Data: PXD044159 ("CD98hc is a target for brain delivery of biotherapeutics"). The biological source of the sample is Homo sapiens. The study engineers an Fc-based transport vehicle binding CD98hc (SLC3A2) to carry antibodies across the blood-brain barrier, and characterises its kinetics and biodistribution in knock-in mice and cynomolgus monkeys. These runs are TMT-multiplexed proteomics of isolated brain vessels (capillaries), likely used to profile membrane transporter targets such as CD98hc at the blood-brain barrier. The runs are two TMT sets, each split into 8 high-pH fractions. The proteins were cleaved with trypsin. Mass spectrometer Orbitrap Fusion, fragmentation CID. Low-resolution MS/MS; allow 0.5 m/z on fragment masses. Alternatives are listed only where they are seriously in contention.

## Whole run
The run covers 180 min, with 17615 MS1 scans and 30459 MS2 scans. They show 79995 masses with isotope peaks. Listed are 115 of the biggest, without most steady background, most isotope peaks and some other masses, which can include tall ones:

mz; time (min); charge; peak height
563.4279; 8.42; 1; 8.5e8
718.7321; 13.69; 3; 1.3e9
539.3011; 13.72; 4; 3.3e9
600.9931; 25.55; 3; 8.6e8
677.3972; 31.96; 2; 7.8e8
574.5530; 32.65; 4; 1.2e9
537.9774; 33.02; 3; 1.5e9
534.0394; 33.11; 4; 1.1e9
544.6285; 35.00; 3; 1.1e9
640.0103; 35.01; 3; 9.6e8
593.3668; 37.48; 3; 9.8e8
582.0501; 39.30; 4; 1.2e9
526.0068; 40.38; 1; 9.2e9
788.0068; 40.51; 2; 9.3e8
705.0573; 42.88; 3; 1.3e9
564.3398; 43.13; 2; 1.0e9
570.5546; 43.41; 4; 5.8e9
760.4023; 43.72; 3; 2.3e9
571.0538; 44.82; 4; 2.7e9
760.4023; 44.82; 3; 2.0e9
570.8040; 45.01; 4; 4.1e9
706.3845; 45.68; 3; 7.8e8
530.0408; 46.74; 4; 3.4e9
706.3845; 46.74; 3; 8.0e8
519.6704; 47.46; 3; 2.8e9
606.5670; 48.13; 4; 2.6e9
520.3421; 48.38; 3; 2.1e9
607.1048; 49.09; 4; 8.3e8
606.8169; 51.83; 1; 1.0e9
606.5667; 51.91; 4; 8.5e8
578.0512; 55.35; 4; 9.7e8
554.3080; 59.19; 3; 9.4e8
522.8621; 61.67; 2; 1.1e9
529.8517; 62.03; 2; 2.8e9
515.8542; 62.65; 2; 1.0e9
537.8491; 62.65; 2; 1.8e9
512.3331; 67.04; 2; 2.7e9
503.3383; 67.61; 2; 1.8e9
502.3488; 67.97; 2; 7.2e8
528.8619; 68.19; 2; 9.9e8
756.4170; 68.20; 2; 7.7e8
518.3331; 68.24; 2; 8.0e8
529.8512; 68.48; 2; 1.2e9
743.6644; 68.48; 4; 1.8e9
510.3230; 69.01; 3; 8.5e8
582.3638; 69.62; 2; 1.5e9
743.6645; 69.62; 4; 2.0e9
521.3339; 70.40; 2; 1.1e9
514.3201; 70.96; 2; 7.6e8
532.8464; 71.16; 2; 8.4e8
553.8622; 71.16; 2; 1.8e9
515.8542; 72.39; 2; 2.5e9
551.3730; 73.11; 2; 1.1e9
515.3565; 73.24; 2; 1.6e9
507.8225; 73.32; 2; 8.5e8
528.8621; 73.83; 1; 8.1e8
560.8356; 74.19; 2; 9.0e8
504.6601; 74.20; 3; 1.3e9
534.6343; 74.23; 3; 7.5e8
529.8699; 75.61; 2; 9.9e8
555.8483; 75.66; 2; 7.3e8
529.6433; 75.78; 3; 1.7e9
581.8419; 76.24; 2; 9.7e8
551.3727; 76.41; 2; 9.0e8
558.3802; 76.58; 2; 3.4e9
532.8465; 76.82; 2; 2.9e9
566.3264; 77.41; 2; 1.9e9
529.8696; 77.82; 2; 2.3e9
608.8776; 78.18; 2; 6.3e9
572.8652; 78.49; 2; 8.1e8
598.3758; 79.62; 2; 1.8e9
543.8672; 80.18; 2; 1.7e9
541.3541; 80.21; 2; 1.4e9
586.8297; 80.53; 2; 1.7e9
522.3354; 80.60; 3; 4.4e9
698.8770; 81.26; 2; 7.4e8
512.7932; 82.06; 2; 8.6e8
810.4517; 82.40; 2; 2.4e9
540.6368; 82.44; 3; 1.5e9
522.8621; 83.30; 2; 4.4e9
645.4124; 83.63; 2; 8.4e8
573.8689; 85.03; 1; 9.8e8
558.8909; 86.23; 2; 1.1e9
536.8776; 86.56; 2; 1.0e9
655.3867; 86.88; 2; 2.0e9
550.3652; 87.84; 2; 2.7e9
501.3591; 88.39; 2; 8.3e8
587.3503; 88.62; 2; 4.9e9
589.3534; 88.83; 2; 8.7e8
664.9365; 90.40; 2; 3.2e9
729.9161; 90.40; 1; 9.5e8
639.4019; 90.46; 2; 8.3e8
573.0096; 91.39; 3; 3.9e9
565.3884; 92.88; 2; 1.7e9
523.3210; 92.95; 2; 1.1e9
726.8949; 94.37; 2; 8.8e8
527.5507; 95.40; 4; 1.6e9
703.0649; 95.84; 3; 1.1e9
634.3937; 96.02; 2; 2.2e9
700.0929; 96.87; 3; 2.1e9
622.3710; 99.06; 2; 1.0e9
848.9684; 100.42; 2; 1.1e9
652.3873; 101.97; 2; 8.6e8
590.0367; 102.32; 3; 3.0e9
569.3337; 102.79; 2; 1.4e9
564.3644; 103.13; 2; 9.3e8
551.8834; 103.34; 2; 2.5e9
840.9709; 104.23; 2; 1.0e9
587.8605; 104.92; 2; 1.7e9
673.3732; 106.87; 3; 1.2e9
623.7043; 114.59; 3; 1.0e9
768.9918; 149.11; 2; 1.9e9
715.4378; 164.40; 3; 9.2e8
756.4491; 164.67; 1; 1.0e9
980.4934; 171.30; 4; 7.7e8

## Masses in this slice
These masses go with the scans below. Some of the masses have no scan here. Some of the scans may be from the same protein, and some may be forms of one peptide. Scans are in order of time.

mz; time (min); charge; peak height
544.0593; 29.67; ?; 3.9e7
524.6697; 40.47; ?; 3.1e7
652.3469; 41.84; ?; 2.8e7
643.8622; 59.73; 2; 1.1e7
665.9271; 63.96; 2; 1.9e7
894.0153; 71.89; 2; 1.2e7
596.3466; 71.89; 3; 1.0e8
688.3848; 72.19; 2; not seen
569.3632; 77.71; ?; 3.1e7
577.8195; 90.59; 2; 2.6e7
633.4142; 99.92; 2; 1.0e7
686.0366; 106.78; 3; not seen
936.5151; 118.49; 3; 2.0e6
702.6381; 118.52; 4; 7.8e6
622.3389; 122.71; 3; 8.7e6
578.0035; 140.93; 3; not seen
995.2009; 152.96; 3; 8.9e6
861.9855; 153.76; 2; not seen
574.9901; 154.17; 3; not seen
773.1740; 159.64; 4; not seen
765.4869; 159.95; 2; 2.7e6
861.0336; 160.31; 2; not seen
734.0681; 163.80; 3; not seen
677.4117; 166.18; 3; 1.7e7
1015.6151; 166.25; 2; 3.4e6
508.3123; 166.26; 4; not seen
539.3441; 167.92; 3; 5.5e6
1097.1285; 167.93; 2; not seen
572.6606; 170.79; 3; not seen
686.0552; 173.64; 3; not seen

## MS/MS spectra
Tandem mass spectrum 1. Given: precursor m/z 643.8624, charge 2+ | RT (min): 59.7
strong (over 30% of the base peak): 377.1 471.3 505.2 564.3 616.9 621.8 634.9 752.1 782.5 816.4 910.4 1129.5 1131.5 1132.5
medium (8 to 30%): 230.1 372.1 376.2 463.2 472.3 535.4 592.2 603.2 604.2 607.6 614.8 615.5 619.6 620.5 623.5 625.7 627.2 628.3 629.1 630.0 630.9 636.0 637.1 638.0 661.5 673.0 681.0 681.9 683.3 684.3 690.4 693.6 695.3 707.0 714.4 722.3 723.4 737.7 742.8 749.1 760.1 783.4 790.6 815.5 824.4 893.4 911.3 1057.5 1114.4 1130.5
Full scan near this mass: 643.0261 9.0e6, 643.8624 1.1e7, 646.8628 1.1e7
Annotation: {"y1": 376.2, "b1": 377.1, "y2": 463.2, "b2": 505.2, "y3 or a3": 564.3, "b3": 592.2, "precursor-H2O(2+)": 634.9, "y4": 695.3, "b4": 723.4, "y5": 782.5, "y5 isotope": 783.4, "b5": 824.4, "y6-NH3 or b6-H2O": 893.4, "y6": 910.4, "y6 isotope": 911.3}
Matches:
- [TMT6plex]-FQSMTSK[TMT6plex] [99%]
Protein: Serine incorporator 3 (SERINC3, Q13530)

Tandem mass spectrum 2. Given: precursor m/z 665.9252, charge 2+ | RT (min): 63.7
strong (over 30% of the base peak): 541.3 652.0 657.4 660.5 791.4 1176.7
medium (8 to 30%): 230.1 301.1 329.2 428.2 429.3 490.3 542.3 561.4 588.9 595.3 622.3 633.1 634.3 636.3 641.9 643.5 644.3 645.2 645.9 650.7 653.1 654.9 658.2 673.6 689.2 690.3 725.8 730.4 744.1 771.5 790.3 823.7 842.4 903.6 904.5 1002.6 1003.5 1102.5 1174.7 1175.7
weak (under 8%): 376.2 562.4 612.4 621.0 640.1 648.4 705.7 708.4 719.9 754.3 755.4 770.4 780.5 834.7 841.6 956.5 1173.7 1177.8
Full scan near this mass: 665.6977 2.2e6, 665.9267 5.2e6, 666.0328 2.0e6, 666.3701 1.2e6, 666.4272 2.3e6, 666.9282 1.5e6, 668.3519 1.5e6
Annotation: {"a1": 301.1, "b1": 329.2, "y1": 376.2, "b2": 428.2, "b2 isotope": 429.3, "y2": 490.3, "b3": 541.3, "b3 isotope": 542.3, "y3": 561.4, "y4": 689.2, "b5": 770.4, "y5": 790.3, "b6": 841.6, "y6": 903.6, "y7": 1002.6}
Matches:
- [TMT6plex]-VVLTQANK[TMT6plex] [99%]
Protein: Protein transport protein Sec31A (SEC31A, O94979)

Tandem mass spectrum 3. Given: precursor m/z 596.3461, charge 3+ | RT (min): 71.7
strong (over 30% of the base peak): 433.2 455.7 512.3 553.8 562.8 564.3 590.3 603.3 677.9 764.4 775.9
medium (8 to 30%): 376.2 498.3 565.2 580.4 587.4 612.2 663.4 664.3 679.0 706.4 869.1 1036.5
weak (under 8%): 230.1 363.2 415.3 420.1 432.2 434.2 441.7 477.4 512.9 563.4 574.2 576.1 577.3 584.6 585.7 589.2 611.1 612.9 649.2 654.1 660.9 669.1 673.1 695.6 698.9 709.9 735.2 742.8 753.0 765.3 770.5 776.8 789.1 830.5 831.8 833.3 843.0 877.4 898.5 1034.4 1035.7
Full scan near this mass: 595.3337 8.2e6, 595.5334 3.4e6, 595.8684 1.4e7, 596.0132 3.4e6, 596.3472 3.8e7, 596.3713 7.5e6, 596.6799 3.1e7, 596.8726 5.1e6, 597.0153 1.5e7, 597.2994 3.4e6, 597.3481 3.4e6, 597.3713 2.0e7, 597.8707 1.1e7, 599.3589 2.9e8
Annotation: {"b5(2+)": 363.2, "y1": 376.2, "y2-H2O": 415.3, "b6(2+)": 420.1, "y2": 433.2, "y2 isotope": 434.2, "b7(2+)": 455.7, "b8(2+)": 512.3, "b9-H2O(2+)": 553.8, "b9(2+)": 562.8, "y3": 564.3, "y3 isotope": 565.2, "precursor-H2O(3+)": 590.3, "b10-H2O(2+)": 603.3, "b10(2+)": 612.2, "y4": 663.4, "y4 isotope": 664.3, "b11(2+)": 677.9, "b12(2+)": 706.4, "y5": 764.4, "y5 isotope": 765.3, "y6": 877.4}
Matches:
- [TMT6plex]-SVTHANALTVMGK[TMT6plex] [99%]
Protein: Band 3 anion transport protein (SLC4A1, P02730)

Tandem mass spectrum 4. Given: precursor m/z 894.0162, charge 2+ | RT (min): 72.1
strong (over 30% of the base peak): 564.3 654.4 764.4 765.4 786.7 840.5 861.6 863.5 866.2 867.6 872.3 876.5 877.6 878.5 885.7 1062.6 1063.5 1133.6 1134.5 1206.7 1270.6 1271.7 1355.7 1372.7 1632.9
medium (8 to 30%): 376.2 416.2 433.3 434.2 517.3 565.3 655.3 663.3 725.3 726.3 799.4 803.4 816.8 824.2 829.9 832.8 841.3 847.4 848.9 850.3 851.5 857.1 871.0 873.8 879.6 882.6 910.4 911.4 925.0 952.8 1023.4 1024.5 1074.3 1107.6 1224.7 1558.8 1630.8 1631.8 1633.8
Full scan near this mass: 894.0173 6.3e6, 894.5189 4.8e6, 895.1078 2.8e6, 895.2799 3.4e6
Same neutral mass as scan 3, at another charge and at about the same time. The peaks in common include that scan's y1, y2, y3, y4 and y5.
Annotation: {"y1": 376.2, "b2": 416.2, "y2": 433.3, "b3": 517.3, "y3": 564.3, "y3 isotope": 565.3, "b4": 654.4, "b4 isotope": 655.3, "y4": 663.3, "b5": 725.3, "y5": 764.4, "b7": 910.4, "b8": 1023.4, "y8": 1062.6, "b9-NH3": 1107.6, "y9": 1133.6, "y10": 1270.6}
Matches:
- [TMT6plex]-SVTHANALTVMGK[TMT6plex] [99%]
Protein: Band 3 anion transport protein (SLC4A1, P02730)

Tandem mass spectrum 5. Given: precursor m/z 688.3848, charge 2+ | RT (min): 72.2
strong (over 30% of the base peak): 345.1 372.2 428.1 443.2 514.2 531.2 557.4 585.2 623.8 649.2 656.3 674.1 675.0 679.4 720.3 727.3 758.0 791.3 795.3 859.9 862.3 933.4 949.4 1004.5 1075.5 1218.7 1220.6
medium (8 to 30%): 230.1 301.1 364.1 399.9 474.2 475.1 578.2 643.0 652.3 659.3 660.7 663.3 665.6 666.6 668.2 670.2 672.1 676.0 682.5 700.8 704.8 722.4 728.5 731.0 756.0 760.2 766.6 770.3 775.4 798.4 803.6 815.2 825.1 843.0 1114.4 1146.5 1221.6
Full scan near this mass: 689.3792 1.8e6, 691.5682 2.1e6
Annotation: {"b1": 301.1, "b2": 372.2, "b3": 443.2, "b4": 514.2, "y6": 578.2, "b5": 585.2, "y7": 649.2, "b6": 656.3, "precursor-H2O(2+)": 679.4, "y8": 720.3, "b7": 727.3, "y9": 791.3, "b8": 798.4, "y10": 862.3, "y11": 933.4, "y12": 1004.5, "y13": 1075.5}
Matches:
- [TMT6plex]-AAAAAAAAGAFAGR [99%]
Protein: Solute carrier family 15 member 4 (SLC15A4, Q8N697)

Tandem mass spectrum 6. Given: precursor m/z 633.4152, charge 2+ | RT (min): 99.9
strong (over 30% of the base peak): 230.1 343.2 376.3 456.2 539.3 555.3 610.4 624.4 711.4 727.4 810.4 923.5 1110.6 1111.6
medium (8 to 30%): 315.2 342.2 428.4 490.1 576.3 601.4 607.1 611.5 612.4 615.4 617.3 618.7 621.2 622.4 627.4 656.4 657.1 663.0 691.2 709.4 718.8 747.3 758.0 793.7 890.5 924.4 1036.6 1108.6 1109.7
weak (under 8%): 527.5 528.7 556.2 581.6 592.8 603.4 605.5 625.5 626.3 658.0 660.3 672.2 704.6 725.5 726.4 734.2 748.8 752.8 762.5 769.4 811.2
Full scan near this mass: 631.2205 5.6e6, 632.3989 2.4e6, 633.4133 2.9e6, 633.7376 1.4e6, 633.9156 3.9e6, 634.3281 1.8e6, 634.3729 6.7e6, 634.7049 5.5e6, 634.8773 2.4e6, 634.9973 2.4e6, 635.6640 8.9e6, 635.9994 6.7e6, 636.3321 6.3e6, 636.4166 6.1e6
Annotation: {"a1": 315.2, "b1": 343.2, "y1": 376.3, "a2": 428.4, "b2": 456.2, "y2": 539.3, "b3": 555.3, "b3 isotope": 556.2, "y3": 610.4, "y3 isotope": 611.5, "precursor-H2O(2+)": 624.4, "b4": 656.4, "b5-H2O": 709.4, "y4": 711.4, "b5": 727.4, "y5": 810.4, "b6": 890.5, "y6": 923.5, "y6 isotope": 924.4}
Matches:
- [TMT6plex]-IIVTAYK[TMT6plex] [99%]
Protein: Retinoblastoma-associated protein (RB1, P06400)

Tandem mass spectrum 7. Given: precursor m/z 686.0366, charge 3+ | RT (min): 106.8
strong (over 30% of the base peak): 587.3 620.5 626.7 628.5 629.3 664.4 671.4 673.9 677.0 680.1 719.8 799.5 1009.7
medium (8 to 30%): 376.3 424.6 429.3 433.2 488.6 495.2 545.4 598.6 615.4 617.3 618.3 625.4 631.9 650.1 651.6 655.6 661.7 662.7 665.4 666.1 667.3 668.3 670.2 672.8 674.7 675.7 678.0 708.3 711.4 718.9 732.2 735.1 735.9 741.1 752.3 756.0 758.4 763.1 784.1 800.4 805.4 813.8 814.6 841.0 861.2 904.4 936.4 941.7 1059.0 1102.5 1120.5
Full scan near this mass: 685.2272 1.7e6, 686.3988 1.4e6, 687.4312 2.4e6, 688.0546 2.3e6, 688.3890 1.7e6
Annotation: {"b2": 429.3, "y5": 587.3, "b9-H2O(2+)": 620.5, "b4": 625.4, "b9(2+)": 629.3, "y11(2+)": 672.8, "b10-H2O(2+)": 677.0, "precursor-H2O(3+)": 680.1, "y7 or b12(2+)": 799.5, "y8": 936.4, "b15(2+)": 941.7, "b8": 1120.5}
Matches:
- [TMT6plex]-AQPVSC[Carbamidomethyl]FTHLVQANVR [90%]
Protein: Voltage-dependent calcium channel subunit alpha-2/delta-2 (CACNA2D2, Q9NY47)

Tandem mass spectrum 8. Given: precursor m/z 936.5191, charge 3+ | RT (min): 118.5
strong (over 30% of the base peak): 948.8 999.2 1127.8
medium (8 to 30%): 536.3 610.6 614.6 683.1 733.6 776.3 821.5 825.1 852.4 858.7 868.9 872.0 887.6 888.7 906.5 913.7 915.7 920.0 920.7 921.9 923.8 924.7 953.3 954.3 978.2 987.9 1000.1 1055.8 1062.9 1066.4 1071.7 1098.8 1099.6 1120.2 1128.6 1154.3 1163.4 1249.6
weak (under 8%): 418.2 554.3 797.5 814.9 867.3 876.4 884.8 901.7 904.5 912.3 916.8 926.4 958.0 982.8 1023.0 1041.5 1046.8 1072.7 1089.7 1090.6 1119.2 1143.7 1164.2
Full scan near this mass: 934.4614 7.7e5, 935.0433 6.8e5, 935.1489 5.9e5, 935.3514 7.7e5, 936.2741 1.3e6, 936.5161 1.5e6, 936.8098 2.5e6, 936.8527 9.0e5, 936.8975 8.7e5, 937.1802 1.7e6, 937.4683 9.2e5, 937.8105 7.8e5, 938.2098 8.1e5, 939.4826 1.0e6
Annotation: {"b5-H2O or y8(2+)": 536.3, "b5": 554.3, "y9(2+)": 614.6, "y10(2+)": 683.1, "y11(2+) or y18(3+)": 733.6, "y12(2+)": 814.9, "y21(3+)": 825.1, "y22(3+)": 858.7, "b16(2+)": 868.9, "y23(3+)": 887.6, "b9": 912.3, "y14(2+)": 920.0, "y15(2+)": 948.8, "y16(2+)": 999.2, "y17(2+)": 1055.8, "b11": 1066.4, "y8": 1071.7, "y8 isotope": 1072.7, "y18(2+)": 1099.6, "y19(2+)": 1127.8, "y20(2+)": 1163.4}
Matches:
- FSTFAGSITGPLYTHRPPITISSK[TMT6plex] [99%]
Protein: Neurofilament medium polypeptide (NEFM, P07197)

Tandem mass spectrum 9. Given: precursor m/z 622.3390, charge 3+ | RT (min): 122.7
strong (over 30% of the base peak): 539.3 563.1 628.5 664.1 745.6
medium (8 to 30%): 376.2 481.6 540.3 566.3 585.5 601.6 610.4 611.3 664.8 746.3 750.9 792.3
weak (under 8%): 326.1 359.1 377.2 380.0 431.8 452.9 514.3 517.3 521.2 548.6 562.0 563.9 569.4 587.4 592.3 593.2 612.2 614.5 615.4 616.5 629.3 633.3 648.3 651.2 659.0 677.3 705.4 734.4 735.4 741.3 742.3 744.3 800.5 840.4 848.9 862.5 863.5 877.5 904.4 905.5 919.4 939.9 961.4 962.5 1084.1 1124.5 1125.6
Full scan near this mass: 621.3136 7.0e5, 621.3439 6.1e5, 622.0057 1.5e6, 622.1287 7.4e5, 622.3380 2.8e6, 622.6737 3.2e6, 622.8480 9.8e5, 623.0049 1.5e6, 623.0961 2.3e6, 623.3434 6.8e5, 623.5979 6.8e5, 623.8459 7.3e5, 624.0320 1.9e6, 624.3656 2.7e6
Annotation: {"y1": 376.2, "y1 isotope": 377.2, "b6(2+)": 431.8, "b7(2+)": 481.6, "y2": 539.3, "y2 isotope": 540.3, "b8(2+)": 563.1, "y7(2+)": 566.3, "y3": 610.4, "y3 isotope": 611.3, "b9(2+)": 628.5, "b10(2+)": 664.1, "b5": 734.4, "y4": 741.3, "b11(2+)": 745.6, "b6": 862.5, "y5": 904.4, "y5 isotope": 905.5, "b7": 961.4, "b7 isotope": 962.5, "b8": 1124.5}
Matches:
- [TMT6plex]-GVNSFQVYMAYK[TMT6plex] [99%]
Protein: Dihydropyrimidinase-related protein 1 (CRMP1, Q14194)

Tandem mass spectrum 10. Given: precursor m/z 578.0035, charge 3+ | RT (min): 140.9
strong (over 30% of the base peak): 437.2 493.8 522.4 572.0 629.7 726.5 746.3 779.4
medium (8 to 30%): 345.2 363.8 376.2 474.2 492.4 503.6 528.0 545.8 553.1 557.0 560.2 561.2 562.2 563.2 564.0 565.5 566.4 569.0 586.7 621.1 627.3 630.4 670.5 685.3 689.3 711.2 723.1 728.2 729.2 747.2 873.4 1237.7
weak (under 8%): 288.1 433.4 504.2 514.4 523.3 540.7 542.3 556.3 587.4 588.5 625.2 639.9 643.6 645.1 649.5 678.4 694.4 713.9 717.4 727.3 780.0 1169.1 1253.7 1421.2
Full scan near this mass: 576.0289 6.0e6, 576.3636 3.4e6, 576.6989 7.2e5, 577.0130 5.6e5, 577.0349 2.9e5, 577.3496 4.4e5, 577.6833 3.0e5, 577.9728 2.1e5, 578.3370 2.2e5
Annotation: {"y2": 288.1, "y3": 345.2, "b5(2+)": 363.8, "b6(2+)": 437.2, "y4": 474.2, "b7(2+)": 493.8, "y9(2+)": 503.6, "b3": 514.4, "b8(2+)": 522.4, "y10(2+)": 553.1, "y5": 561.2, "y5 isotope": 562.2, "precursor-H2O(3+)": 572.0, "b9(2+)": 586.7, "b4": 627.3, "b10(2+)": 629.7, "b11-H2O(2+)": 685.3, "y6": 689.3, "b11(2+)": 694.4, "b12-H2O(2+)": 713.9, "b12(2+)": 723.1, "b5": 726.5, "b5 isotope": 727.3, "y7": 746.3, "y7 isotope": 747.2, "b13(2+)": 779.4, "b6": 873.4}
Matches:
- [TMT6plex]-GQVLVFLGQSEGLR [99%]
Protein: Integrin alpha-IIb (ITGA2B, P08514)

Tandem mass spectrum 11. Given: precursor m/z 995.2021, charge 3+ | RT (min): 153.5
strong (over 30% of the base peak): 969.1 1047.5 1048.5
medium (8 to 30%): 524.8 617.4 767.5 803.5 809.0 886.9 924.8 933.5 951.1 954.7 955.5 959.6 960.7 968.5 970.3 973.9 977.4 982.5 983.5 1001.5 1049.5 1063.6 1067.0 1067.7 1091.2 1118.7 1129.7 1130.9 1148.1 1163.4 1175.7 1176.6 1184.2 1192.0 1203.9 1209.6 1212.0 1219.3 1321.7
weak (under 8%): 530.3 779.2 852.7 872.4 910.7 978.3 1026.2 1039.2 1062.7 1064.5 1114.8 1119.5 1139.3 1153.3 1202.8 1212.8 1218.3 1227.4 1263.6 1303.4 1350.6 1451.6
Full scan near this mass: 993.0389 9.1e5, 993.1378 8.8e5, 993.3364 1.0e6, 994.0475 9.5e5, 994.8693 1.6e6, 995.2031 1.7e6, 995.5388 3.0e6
Annotation: {"y3": 530.3, "y4": 617.4, "b11(2+)": 767.5, "y5": 803.5, "b12-H2O(2+)": 809.0, "b13-H2O(2+)": 852.7, "b15(2+) or y6-NH3": 933.5, "b16(2+)": 969.1, "b6": 982.5, "y17(2+)": 1001.5, "y7": 1047.5, "y7 isotope": 1048.5, "b7-NH3": 1062.7, "b18(2+)": 1091.2, "y8": 1118.7, "y8 isotope": 1119.5, "y9": 1175.7, "b19(2+)": 1184.2}
Matches:
- [TMT6plex]-QLLHNFPPDQ[Deamidated]LTSSGAPFWSGPK[TMT6plex] [45%]
- [TMT6plex]-Q[Deamidated]LLHNFPPDQLTSSGAPFWSGPK[TMT6plex] [15%]
- [TMT6plex]-QLLHN[Deamidated]FPPDQLTSSGAPFWSGPK[TMT6plex] [10%]
- another sequence or form [30%]
The doubt is over which residue is modified.
Protein: Ubiquitin-like modifier-activating enzyme 1 (UBA1, P22314), if the peptide is right

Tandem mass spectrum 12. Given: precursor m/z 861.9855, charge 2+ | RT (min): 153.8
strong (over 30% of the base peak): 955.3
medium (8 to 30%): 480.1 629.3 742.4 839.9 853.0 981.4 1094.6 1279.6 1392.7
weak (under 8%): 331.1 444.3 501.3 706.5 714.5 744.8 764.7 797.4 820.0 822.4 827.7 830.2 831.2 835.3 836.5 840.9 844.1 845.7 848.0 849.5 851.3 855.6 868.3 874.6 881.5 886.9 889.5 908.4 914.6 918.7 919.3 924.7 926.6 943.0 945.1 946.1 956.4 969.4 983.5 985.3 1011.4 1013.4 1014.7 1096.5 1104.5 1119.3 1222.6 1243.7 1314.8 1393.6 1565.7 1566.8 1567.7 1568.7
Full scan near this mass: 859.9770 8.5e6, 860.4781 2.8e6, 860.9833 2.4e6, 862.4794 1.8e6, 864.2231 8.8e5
Annotation: {"b1": 331.1, "b2": 444.3, "y4": 480.1, "b3": 501.3, "b4": 629.3, "a5": 714.5, "b5": 742.4, "y7": 797.4, "y8-NH3": 851.3, "precursor-H2O(2+)": 853.0, "b6": 855.6, "y8": 868.3, "b7": 926.6, "y9": 981.4, "y10": 1094.6, "y11": 1222.6, "b10": 1243.7, "y12": 1279.6, "b11": 1314.8, "y13": 1392.7, "y13 isotope": 1393.6}
Matches:
- [TMT6plex]-TIGQILASTEAFSR [99%]
Protein: Stabilin-1 (STAB1, Q9NY15)

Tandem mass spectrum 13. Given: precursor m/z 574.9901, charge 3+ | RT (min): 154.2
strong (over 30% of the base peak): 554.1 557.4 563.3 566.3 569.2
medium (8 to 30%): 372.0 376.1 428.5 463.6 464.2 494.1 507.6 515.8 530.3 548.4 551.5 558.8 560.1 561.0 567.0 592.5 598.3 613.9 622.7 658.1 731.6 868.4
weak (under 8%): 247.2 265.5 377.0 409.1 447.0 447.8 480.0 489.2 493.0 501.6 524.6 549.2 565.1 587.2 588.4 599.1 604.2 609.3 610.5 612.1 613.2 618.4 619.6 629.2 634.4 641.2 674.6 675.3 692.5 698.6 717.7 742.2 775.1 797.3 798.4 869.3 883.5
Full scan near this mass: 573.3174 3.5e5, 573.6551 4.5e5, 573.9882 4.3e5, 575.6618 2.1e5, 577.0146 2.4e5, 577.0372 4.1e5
Annotation: {"b5(2+)": 372.0, "y3": 409.1, "b6(2+)": 428.5, "b7(2+)": 464.2, "b8(2+)": 507.6, "precursor-H2O(3+)": 569.2, "y5": 609.3, "b10(2+)": 622.7, "b11(2+)": 658.1, "b12(2+)": 731.6, "y7": 797.3, "y8": 868.4, "y8 isotope": 869.3}
Matches:
- [TMT6plex]-TIGQILASTEAFSR [90%]
Protein: Stabilin-1 (STAB1, Q9NY15)

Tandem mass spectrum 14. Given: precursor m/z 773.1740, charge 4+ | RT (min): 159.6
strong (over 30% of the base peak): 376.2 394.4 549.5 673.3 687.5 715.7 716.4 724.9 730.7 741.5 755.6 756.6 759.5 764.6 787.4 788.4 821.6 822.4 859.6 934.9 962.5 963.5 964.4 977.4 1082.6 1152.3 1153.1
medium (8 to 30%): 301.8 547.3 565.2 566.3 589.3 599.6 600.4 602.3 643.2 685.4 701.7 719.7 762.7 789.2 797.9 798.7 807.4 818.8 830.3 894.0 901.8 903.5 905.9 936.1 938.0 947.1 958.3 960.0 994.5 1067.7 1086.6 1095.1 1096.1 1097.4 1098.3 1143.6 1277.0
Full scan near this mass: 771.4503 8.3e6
Annotation: {"y1": 376.2, "y5(2+)": 394.4, "y3": 589.3, "y12(2+)": 715.7, "y5": 787.4, "y5 isotope": 788.4, "b13-H2O(2+)": 821.6, "b13(2+)": 830.3, "y8-H2O": 1067.7, "b19(2+)": 1095.1, "y20(2+)": 1153.1}
Matches:
- [TMT6plex]-DIAQQLQATC[Carbamidomethyl]TSLGSSIQGLPTNVK[TMT6plex] via the M+1 peak [75%]
- another sequence or form [25%]
Protein: Perilipin-3 (PLIN3, O60664), if the peptide is right

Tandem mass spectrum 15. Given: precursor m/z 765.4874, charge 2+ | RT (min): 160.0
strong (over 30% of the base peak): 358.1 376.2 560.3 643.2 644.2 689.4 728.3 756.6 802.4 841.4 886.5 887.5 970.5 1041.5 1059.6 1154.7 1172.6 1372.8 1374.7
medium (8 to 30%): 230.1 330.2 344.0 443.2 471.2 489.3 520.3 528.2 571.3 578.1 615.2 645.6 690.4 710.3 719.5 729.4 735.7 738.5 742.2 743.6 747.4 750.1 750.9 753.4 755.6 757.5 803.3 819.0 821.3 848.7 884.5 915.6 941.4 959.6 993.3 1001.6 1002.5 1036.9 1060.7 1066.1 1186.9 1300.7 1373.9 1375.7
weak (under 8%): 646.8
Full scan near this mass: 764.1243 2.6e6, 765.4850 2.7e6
Annotation: {"a1": 330.2, "b1": 358.1, "y1": 376.2, "a2": 443.2, "b2": 471.2, "y2": 489.3, "b3": 528.2, "y3": 560.3, "b4": 615.2, "y4": 689.4, "y4 isotope": 690.4, "b5-H2O": 710.3, "b5": 728.3, "b5 isotope": 729.4, "precursor-H2O(2+)": 756.6, "y5": 802.4, "y5 isotope": 803.3, "b6": 841.4, "y6": 915.6, "b7": 970.5, "y7": 1002.5, "b8": 1041.5, "y8": 1059.6, "y8 isotope": 1060.7, "b9": 1154.7, "y9": 1172.6}
Matches:
- [TMT6plex]-QLGSLIEALK[TMT6plex] [99%]
Protein: E3 ubiquitin-protein ligase TRIM38 (TRIM38, O00635)

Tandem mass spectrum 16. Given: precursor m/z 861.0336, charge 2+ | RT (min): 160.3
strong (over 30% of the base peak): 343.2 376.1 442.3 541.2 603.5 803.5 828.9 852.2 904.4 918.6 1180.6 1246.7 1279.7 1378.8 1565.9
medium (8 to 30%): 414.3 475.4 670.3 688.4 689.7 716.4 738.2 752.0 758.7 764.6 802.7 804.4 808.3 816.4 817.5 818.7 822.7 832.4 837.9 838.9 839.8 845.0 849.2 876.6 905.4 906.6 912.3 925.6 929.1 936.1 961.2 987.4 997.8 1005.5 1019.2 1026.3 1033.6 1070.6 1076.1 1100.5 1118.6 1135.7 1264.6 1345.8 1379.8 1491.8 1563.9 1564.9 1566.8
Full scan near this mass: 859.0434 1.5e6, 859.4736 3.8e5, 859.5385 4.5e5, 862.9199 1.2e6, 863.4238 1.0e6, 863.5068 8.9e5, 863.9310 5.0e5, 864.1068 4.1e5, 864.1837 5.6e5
Annotation: {"b1": 343.2, "y1": 376.1, "a2": 414.3, "b2": 442.3, "y2": 475.4, "b3": 541.2, "y3": 603.5, "b4": 688.4, "y4": 716.4, "b5": 803.5, "b5 isotope": 804.4, "y5": 817.5, "precursor-H2O(2+)": 852.2, "b6": 904.4, "b6 isotope": 905.4, "y6": 918.6, "b7-H2O": 987.4, "b7": 1005.5, "y7": 1033.6, "b8-H2O": 1100.5, "b8": 1118.6, "y8": 1180.6, "b9": 1246.7, "y9": 1279.7, "b10": 1345.8, "y10": 1378.8, "y10 isotope": 1379.8}
Matches:
- [TMT6plex]-LVVFDTTLQVK[TMT6plex] [99%]
Protein: 5'-AMP-activated protein kinase subunit gamma-2 (PRKAG2, Q9UGJ0)

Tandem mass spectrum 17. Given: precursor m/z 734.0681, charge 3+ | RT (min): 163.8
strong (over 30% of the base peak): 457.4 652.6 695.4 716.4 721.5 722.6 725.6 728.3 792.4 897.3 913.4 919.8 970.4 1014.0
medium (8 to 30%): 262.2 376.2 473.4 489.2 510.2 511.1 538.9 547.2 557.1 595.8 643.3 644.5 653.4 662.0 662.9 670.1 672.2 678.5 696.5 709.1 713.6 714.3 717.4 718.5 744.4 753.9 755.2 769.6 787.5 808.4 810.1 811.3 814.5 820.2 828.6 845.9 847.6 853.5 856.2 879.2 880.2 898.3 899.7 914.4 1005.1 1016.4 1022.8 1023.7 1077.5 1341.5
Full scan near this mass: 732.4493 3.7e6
Annotation: {"y2": 262.2, "b7(2+)": 457.4, "y4": 510.2, "b9(2+)": 595.8, "b10-H2O(2+)": 643.3, "y11(2+)": 644.5, "b10(2+)": 652.6, "y6": 695.4, "y6 isotope": 696.5, "precursor-H2O(3+)": 728.3, "b12-H2O(2+)": 744.4, "y7": 810.1, "b6": 814.5, "b14(2+)": 845.9, "y8-H2O": 879.2, "y8-H2O isotope": 880.2, "y8": 897.3, "y8 isotope": 898.3, "b7": 913.4, "b7 isotope": 914.4, "b15(2+)": 919.8, "b16(2+)": 970.4}
Matches:
- [TMT6plex]-ILASSLVYNISDGQFTSR [90%]
Protein: Isoform 5 of Probable E3 ubiquitin-protein ligase HECTD4 (HECTD4, Q9Y4D8-5)

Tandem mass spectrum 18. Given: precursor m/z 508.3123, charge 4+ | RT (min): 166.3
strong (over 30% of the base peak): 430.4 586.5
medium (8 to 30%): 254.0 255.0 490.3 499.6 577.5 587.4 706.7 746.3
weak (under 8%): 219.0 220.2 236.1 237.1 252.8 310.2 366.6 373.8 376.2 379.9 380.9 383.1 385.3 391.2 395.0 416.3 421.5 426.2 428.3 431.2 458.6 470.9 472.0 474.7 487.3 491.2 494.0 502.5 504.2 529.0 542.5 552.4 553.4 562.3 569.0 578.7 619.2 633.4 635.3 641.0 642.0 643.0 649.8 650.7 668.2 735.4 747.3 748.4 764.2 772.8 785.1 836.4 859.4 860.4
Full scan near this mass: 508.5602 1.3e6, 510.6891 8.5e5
Annotation: {"y1": 376.2, "b8(2+)": 430.4, "y2": 504.2, "b5": 562.3, "y8-H2O(2+)": 577.5, "y8(2+)": 586.5, "y3": 619.2, "y9(2+)": 643.0, "b12(2+)": 649.8, "b13(2+)": 706.7, "b7": 746.3, "b8": 859.4, "b8 isotope": 860.4}
Matches:
- THLPLALLPQTLLDQK[TMT6plex] [99%]
Protein: Sulfotransferase 1A1 (SULT1A1, P50225) (or a close relative)

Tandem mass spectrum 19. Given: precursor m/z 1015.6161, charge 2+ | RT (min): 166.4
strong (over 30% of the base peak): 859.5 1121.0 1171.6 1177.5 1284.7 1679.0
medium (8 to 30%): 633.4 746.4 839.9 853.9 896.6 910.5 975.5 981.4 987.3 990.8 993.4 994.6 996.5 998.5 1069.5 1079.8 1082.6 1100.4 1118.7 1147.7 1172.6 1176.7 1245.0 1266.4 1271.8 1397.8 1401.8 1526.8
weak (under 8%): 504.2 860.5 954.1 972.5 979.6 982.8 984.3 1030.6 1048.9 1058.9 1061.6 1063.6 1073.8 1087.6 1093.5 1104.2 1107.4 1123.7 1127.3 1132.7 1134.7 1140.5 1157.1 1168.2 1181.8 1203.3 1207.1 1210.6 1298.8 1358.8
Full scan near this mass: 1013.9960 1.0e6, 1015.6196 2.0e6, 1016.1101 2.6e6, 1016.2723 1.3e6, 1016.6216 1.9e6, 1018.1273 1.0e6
Same neutral mass as scan 18, at another charge and at about the same time. Recurring here: that scan's b7, b8 and y2.
Annotation: {"y2": 504.2, "b6": 633.4, "b7": 746.4, "y13(2+)": 839.9, "b8": 859.5, "b8 isotope": 860.5, "y14(2+)": 896.6, "y8": 1171.6, "y8 isotope": 1172.6, "y9": 1284.7, "b12": 1298.8, "y10": 1397.8, "b14": 1526.8, "y13": 1679.0}
Matches:
- THLPLALLPQTLLDQK[TMT6plex] [85%]
- another sequence or form [15%]
Protein: Sulfotransferase 1A1 (SULT1A1, P50225) (or a close relative)

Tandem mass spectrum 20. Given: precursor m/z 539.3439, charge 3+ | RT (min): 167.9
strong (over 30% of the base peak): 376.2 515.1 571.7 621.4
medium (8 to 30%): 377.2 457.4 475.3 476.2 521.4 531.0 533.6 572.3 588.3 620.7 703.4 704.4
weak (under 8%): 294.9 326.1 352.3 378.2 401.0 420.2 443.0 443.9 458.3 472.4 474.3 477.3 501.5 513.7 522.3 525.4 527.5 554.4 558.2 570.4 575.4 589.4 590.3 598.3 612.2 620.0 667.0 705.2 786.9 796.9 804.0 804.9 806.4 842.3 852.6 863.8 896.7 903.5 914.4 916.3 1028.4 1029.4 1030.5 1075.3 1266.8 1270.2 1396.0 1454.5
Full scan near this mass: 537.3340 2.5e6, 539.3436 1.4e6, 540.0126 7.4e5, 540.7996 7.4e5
Annotation: {"y1": 376.2, "y1 isotope": 377.2, "y2": 475.3, "y2 isotope": 476.2, "y7(2+)": 515.1, "precursor-H2O(3+)": 533.6, "b3-H2O": 570.4, "b8(2+) or y8(2+)": 571.7, "b3": 588.3, "b9(2+)": 620.7}
Matches:
- [TMT6plex]-MLNVARLNVK[TMT6plex] [75%]
- another sequence or form [25%]
Protein: Treslin (TICRR, Q7Z2Z1), if the peptide is right

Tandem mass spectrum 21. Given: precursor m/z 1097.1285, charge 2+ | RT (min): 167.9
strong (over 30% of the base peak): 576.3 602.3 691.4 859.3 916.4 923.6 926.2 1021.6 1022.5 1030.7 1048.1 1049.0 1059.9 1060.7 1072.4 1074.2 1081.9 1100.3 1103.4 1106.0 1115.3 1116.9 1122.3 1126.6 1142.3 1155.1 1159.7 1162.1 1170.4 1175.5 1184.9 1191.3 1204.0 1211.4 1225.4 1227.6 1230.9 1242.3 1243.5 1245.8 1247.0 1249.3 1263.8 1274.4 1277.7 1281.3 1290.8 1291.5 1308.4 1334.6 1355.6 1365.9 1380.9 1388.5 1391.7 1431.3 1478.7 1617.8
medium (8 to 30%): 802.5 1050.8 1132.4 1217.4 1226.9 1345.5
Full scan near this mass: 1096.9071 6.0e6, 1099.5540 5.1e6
Annotation: {"y3": 576.3, "b4": 602.3, "y4": 691.4, "b6": 802.5, "b7": 859.3, "b8": 916.4, "y7": 1022.5, "y10": 1277.7, "y11": 1334.6, "b13": 1355.6, "y12": 1391.7, "y13": 1478.7, "b15": 1617.8}
Matches:
- [TMT6plex]-ASLTLSGGPSALAFDLSK[TMT6plex] [99%]
Protein: Protein PAXX (PAXX, Q9BUH6)

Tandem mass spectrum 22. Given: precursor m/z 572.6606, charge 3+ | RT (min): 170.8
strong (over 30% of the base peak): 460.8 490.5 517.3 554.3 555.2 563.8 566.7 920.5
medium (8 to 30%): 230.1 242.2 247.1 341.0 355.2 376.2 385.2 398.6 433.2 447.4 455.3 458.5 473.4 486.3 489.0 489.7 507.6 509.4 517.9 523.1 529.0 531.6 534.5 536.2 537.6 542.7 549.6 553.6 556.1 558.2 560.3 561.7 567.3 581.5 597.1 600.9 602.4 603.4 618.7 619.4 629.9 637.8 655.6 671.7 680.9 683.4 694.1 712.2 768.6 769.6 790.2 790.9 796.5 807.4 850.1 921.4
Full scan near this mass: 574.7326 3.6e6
Annotation: {"y6(2+)": 398.6, "y7(2+)": 455.3, "b6(2+)": 460.8, "b7(2+)": 517.3, "y4": 555.2, "y4 isotope": 556.1, "precursor-H2O(3+)": 566.7, "b8(2+)": 581.5, "b9(2+)": 629.9, "y5": 683.4, "b5": 807.4, "b6": 920.5, "b6 isotope": 921.4}
Matches:
- [TMT6plex]-SETFLLLQPWPR [99%]
Protein: Transmembrane protein 132A (TMEM132A, Q24JP5)

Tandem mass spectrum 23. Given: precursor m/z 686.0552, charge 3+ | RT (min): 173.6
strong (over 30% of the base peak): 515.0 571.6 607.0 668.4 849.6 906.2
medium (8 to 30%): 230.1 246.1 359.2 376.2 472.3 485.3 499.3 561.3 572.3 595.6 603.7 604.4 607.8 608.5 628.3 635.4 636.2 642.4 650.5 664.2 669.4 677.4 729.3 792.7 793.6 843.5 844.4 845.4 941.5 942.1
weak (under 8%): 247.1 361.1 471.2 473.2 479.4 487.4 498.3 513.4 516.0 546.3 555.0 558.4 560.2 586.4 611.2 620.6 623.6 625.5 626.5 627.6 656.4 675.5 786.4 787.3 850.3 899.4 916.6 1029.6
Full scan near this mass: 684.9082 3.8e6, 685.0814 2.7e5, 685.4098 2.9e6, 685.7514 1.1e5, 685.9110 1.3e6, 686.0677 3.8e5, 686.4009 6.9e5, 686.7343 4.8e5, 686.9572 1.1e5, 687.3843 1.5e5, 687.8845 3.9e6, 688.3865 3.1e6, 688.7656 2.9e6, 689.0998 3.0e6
Annotation: none
Matches: no reliable match

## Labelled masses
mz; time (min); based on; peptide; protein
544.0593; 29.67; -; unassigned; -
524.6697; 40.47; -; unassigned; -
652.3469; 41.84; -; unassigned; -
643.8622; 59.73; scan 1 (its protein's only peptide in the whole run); [TMT6plex]-FQSMTSK[TMT6plex]; SERINC3 (rests on one peptide)
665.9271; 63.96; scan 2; [TMT6plex]-VVLTQANK[TMT6plex]; SEC31A
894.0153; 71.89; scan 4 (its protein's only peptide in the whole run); [TMT6plex]-SVTHANALTVMGK[TMT6plex]; SLC4A1 (rests on one peptide)
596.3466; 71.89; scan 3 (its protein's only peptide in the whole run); [TMT6plex]-SVTHANALTVMGK[TMT6plex]; SLC4A1 (rests on one peptide)
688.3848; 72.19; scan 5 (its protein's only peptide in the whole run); [TMT6plex]-AAAAAAAAGAFAGR; SLC15A4 (rests on one peptide)
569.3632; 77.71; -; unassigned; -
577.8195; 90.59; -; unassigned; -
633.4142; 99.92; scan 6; [TMT6plex]-IIVTAYK[TMT6plex]; RB1
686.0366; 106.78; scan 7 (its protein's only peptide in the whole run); [TMT6plex]-AQPVSC[Carbamidomethyl]FTHLVQANVR; CACNA2D2 (rests on one peptide)
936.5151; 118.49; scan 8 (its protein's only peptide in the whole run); FSTFAGSITGPLYTHRPPITISSK[TMT6plex]; NEFM (rests on one peptide)
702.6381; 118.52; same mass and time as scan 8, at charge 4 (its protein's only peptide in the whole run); FSTFAGSITGPLYTHRPPITISSK[TMT6plex]; NEFM (rests on one peptide)
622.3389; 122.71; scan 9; [TMT6plex]-GVNSFQVYMAYK[TMT6plex]; CRMP1
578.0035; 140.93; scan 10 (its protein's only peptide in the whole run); [TMT6plex]-GQVLVFLGQSEGLR; ITGA2B (rests on one peptide)
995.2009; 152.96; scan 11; [TMT6plex]-QLLHNFPPDQ[Deamidated]LTSSGAPFWSGPK[TMT6plex] (only a guess); UBA1, if the peptide is right
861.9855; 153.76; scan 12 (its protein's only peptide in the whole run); [TMT6plex]-TIGQILASTEAFSR; STAB1 (rests on one peptide)
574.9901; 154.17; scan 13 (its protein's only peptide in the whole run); [TMT6plex]-TIGQILASTEAFSR; STAB1 (rests on one peptide)
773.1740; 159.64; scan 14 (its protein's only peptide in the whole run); [TMT6plex]-DIAQQLQATC[Carbamidomethyl]TSLGSSIQGLPTNVK[TMT6plex] via the M+1 peak (uncertain); PLIN3, if the peptide is right (rests on one peptide)
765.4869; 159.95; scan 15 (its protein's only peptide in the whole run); [TMT6plex]-QLGSLIEALK[TMT6plex]; TRIM38 (rests on one peptide)
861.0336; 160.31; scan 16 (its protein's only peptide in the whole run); [TMT6plex]-LVVFDTTLQVK[TMT6plex]; PRKAG2 (rests on one peptide)
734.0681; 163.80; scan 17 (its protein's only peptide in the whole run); [TMT6plex]-ILASSLVYNISDGQFTSR; HECTD4 (rests on one peptide)
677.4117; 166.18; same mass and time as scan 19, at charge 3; THLPLALLPQTLLDQK[TMT6plex]; SULT1A1 (or a close relative)
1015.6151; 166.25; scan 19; THLPLALLPQTLLDQK[TMT6plex]; SULT1A1 (or a close relative)
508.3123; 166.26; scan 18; THLPLALLPQTLLDQK[TMT6plex]; SULT1A1 (or a close relative)
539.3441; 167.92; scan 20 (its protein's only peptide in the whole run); [TMT6plex]-MLNVARLNVK[TMT6plex] (uncertain); TICRR, if the peptide is right (rests on one peptide)
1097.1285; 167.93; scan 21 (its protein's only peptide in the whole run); [TMT6plex]-ASLTLSGGPSALAFDLSK[TMT6plex]; PAXX (rests on one peptide)
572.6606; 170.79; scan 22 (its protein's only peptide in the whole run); [TMT6plex]-SETFLLLQPWPR; TMEM132A (rests on one peptide)
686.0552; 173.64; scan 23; unassigned; -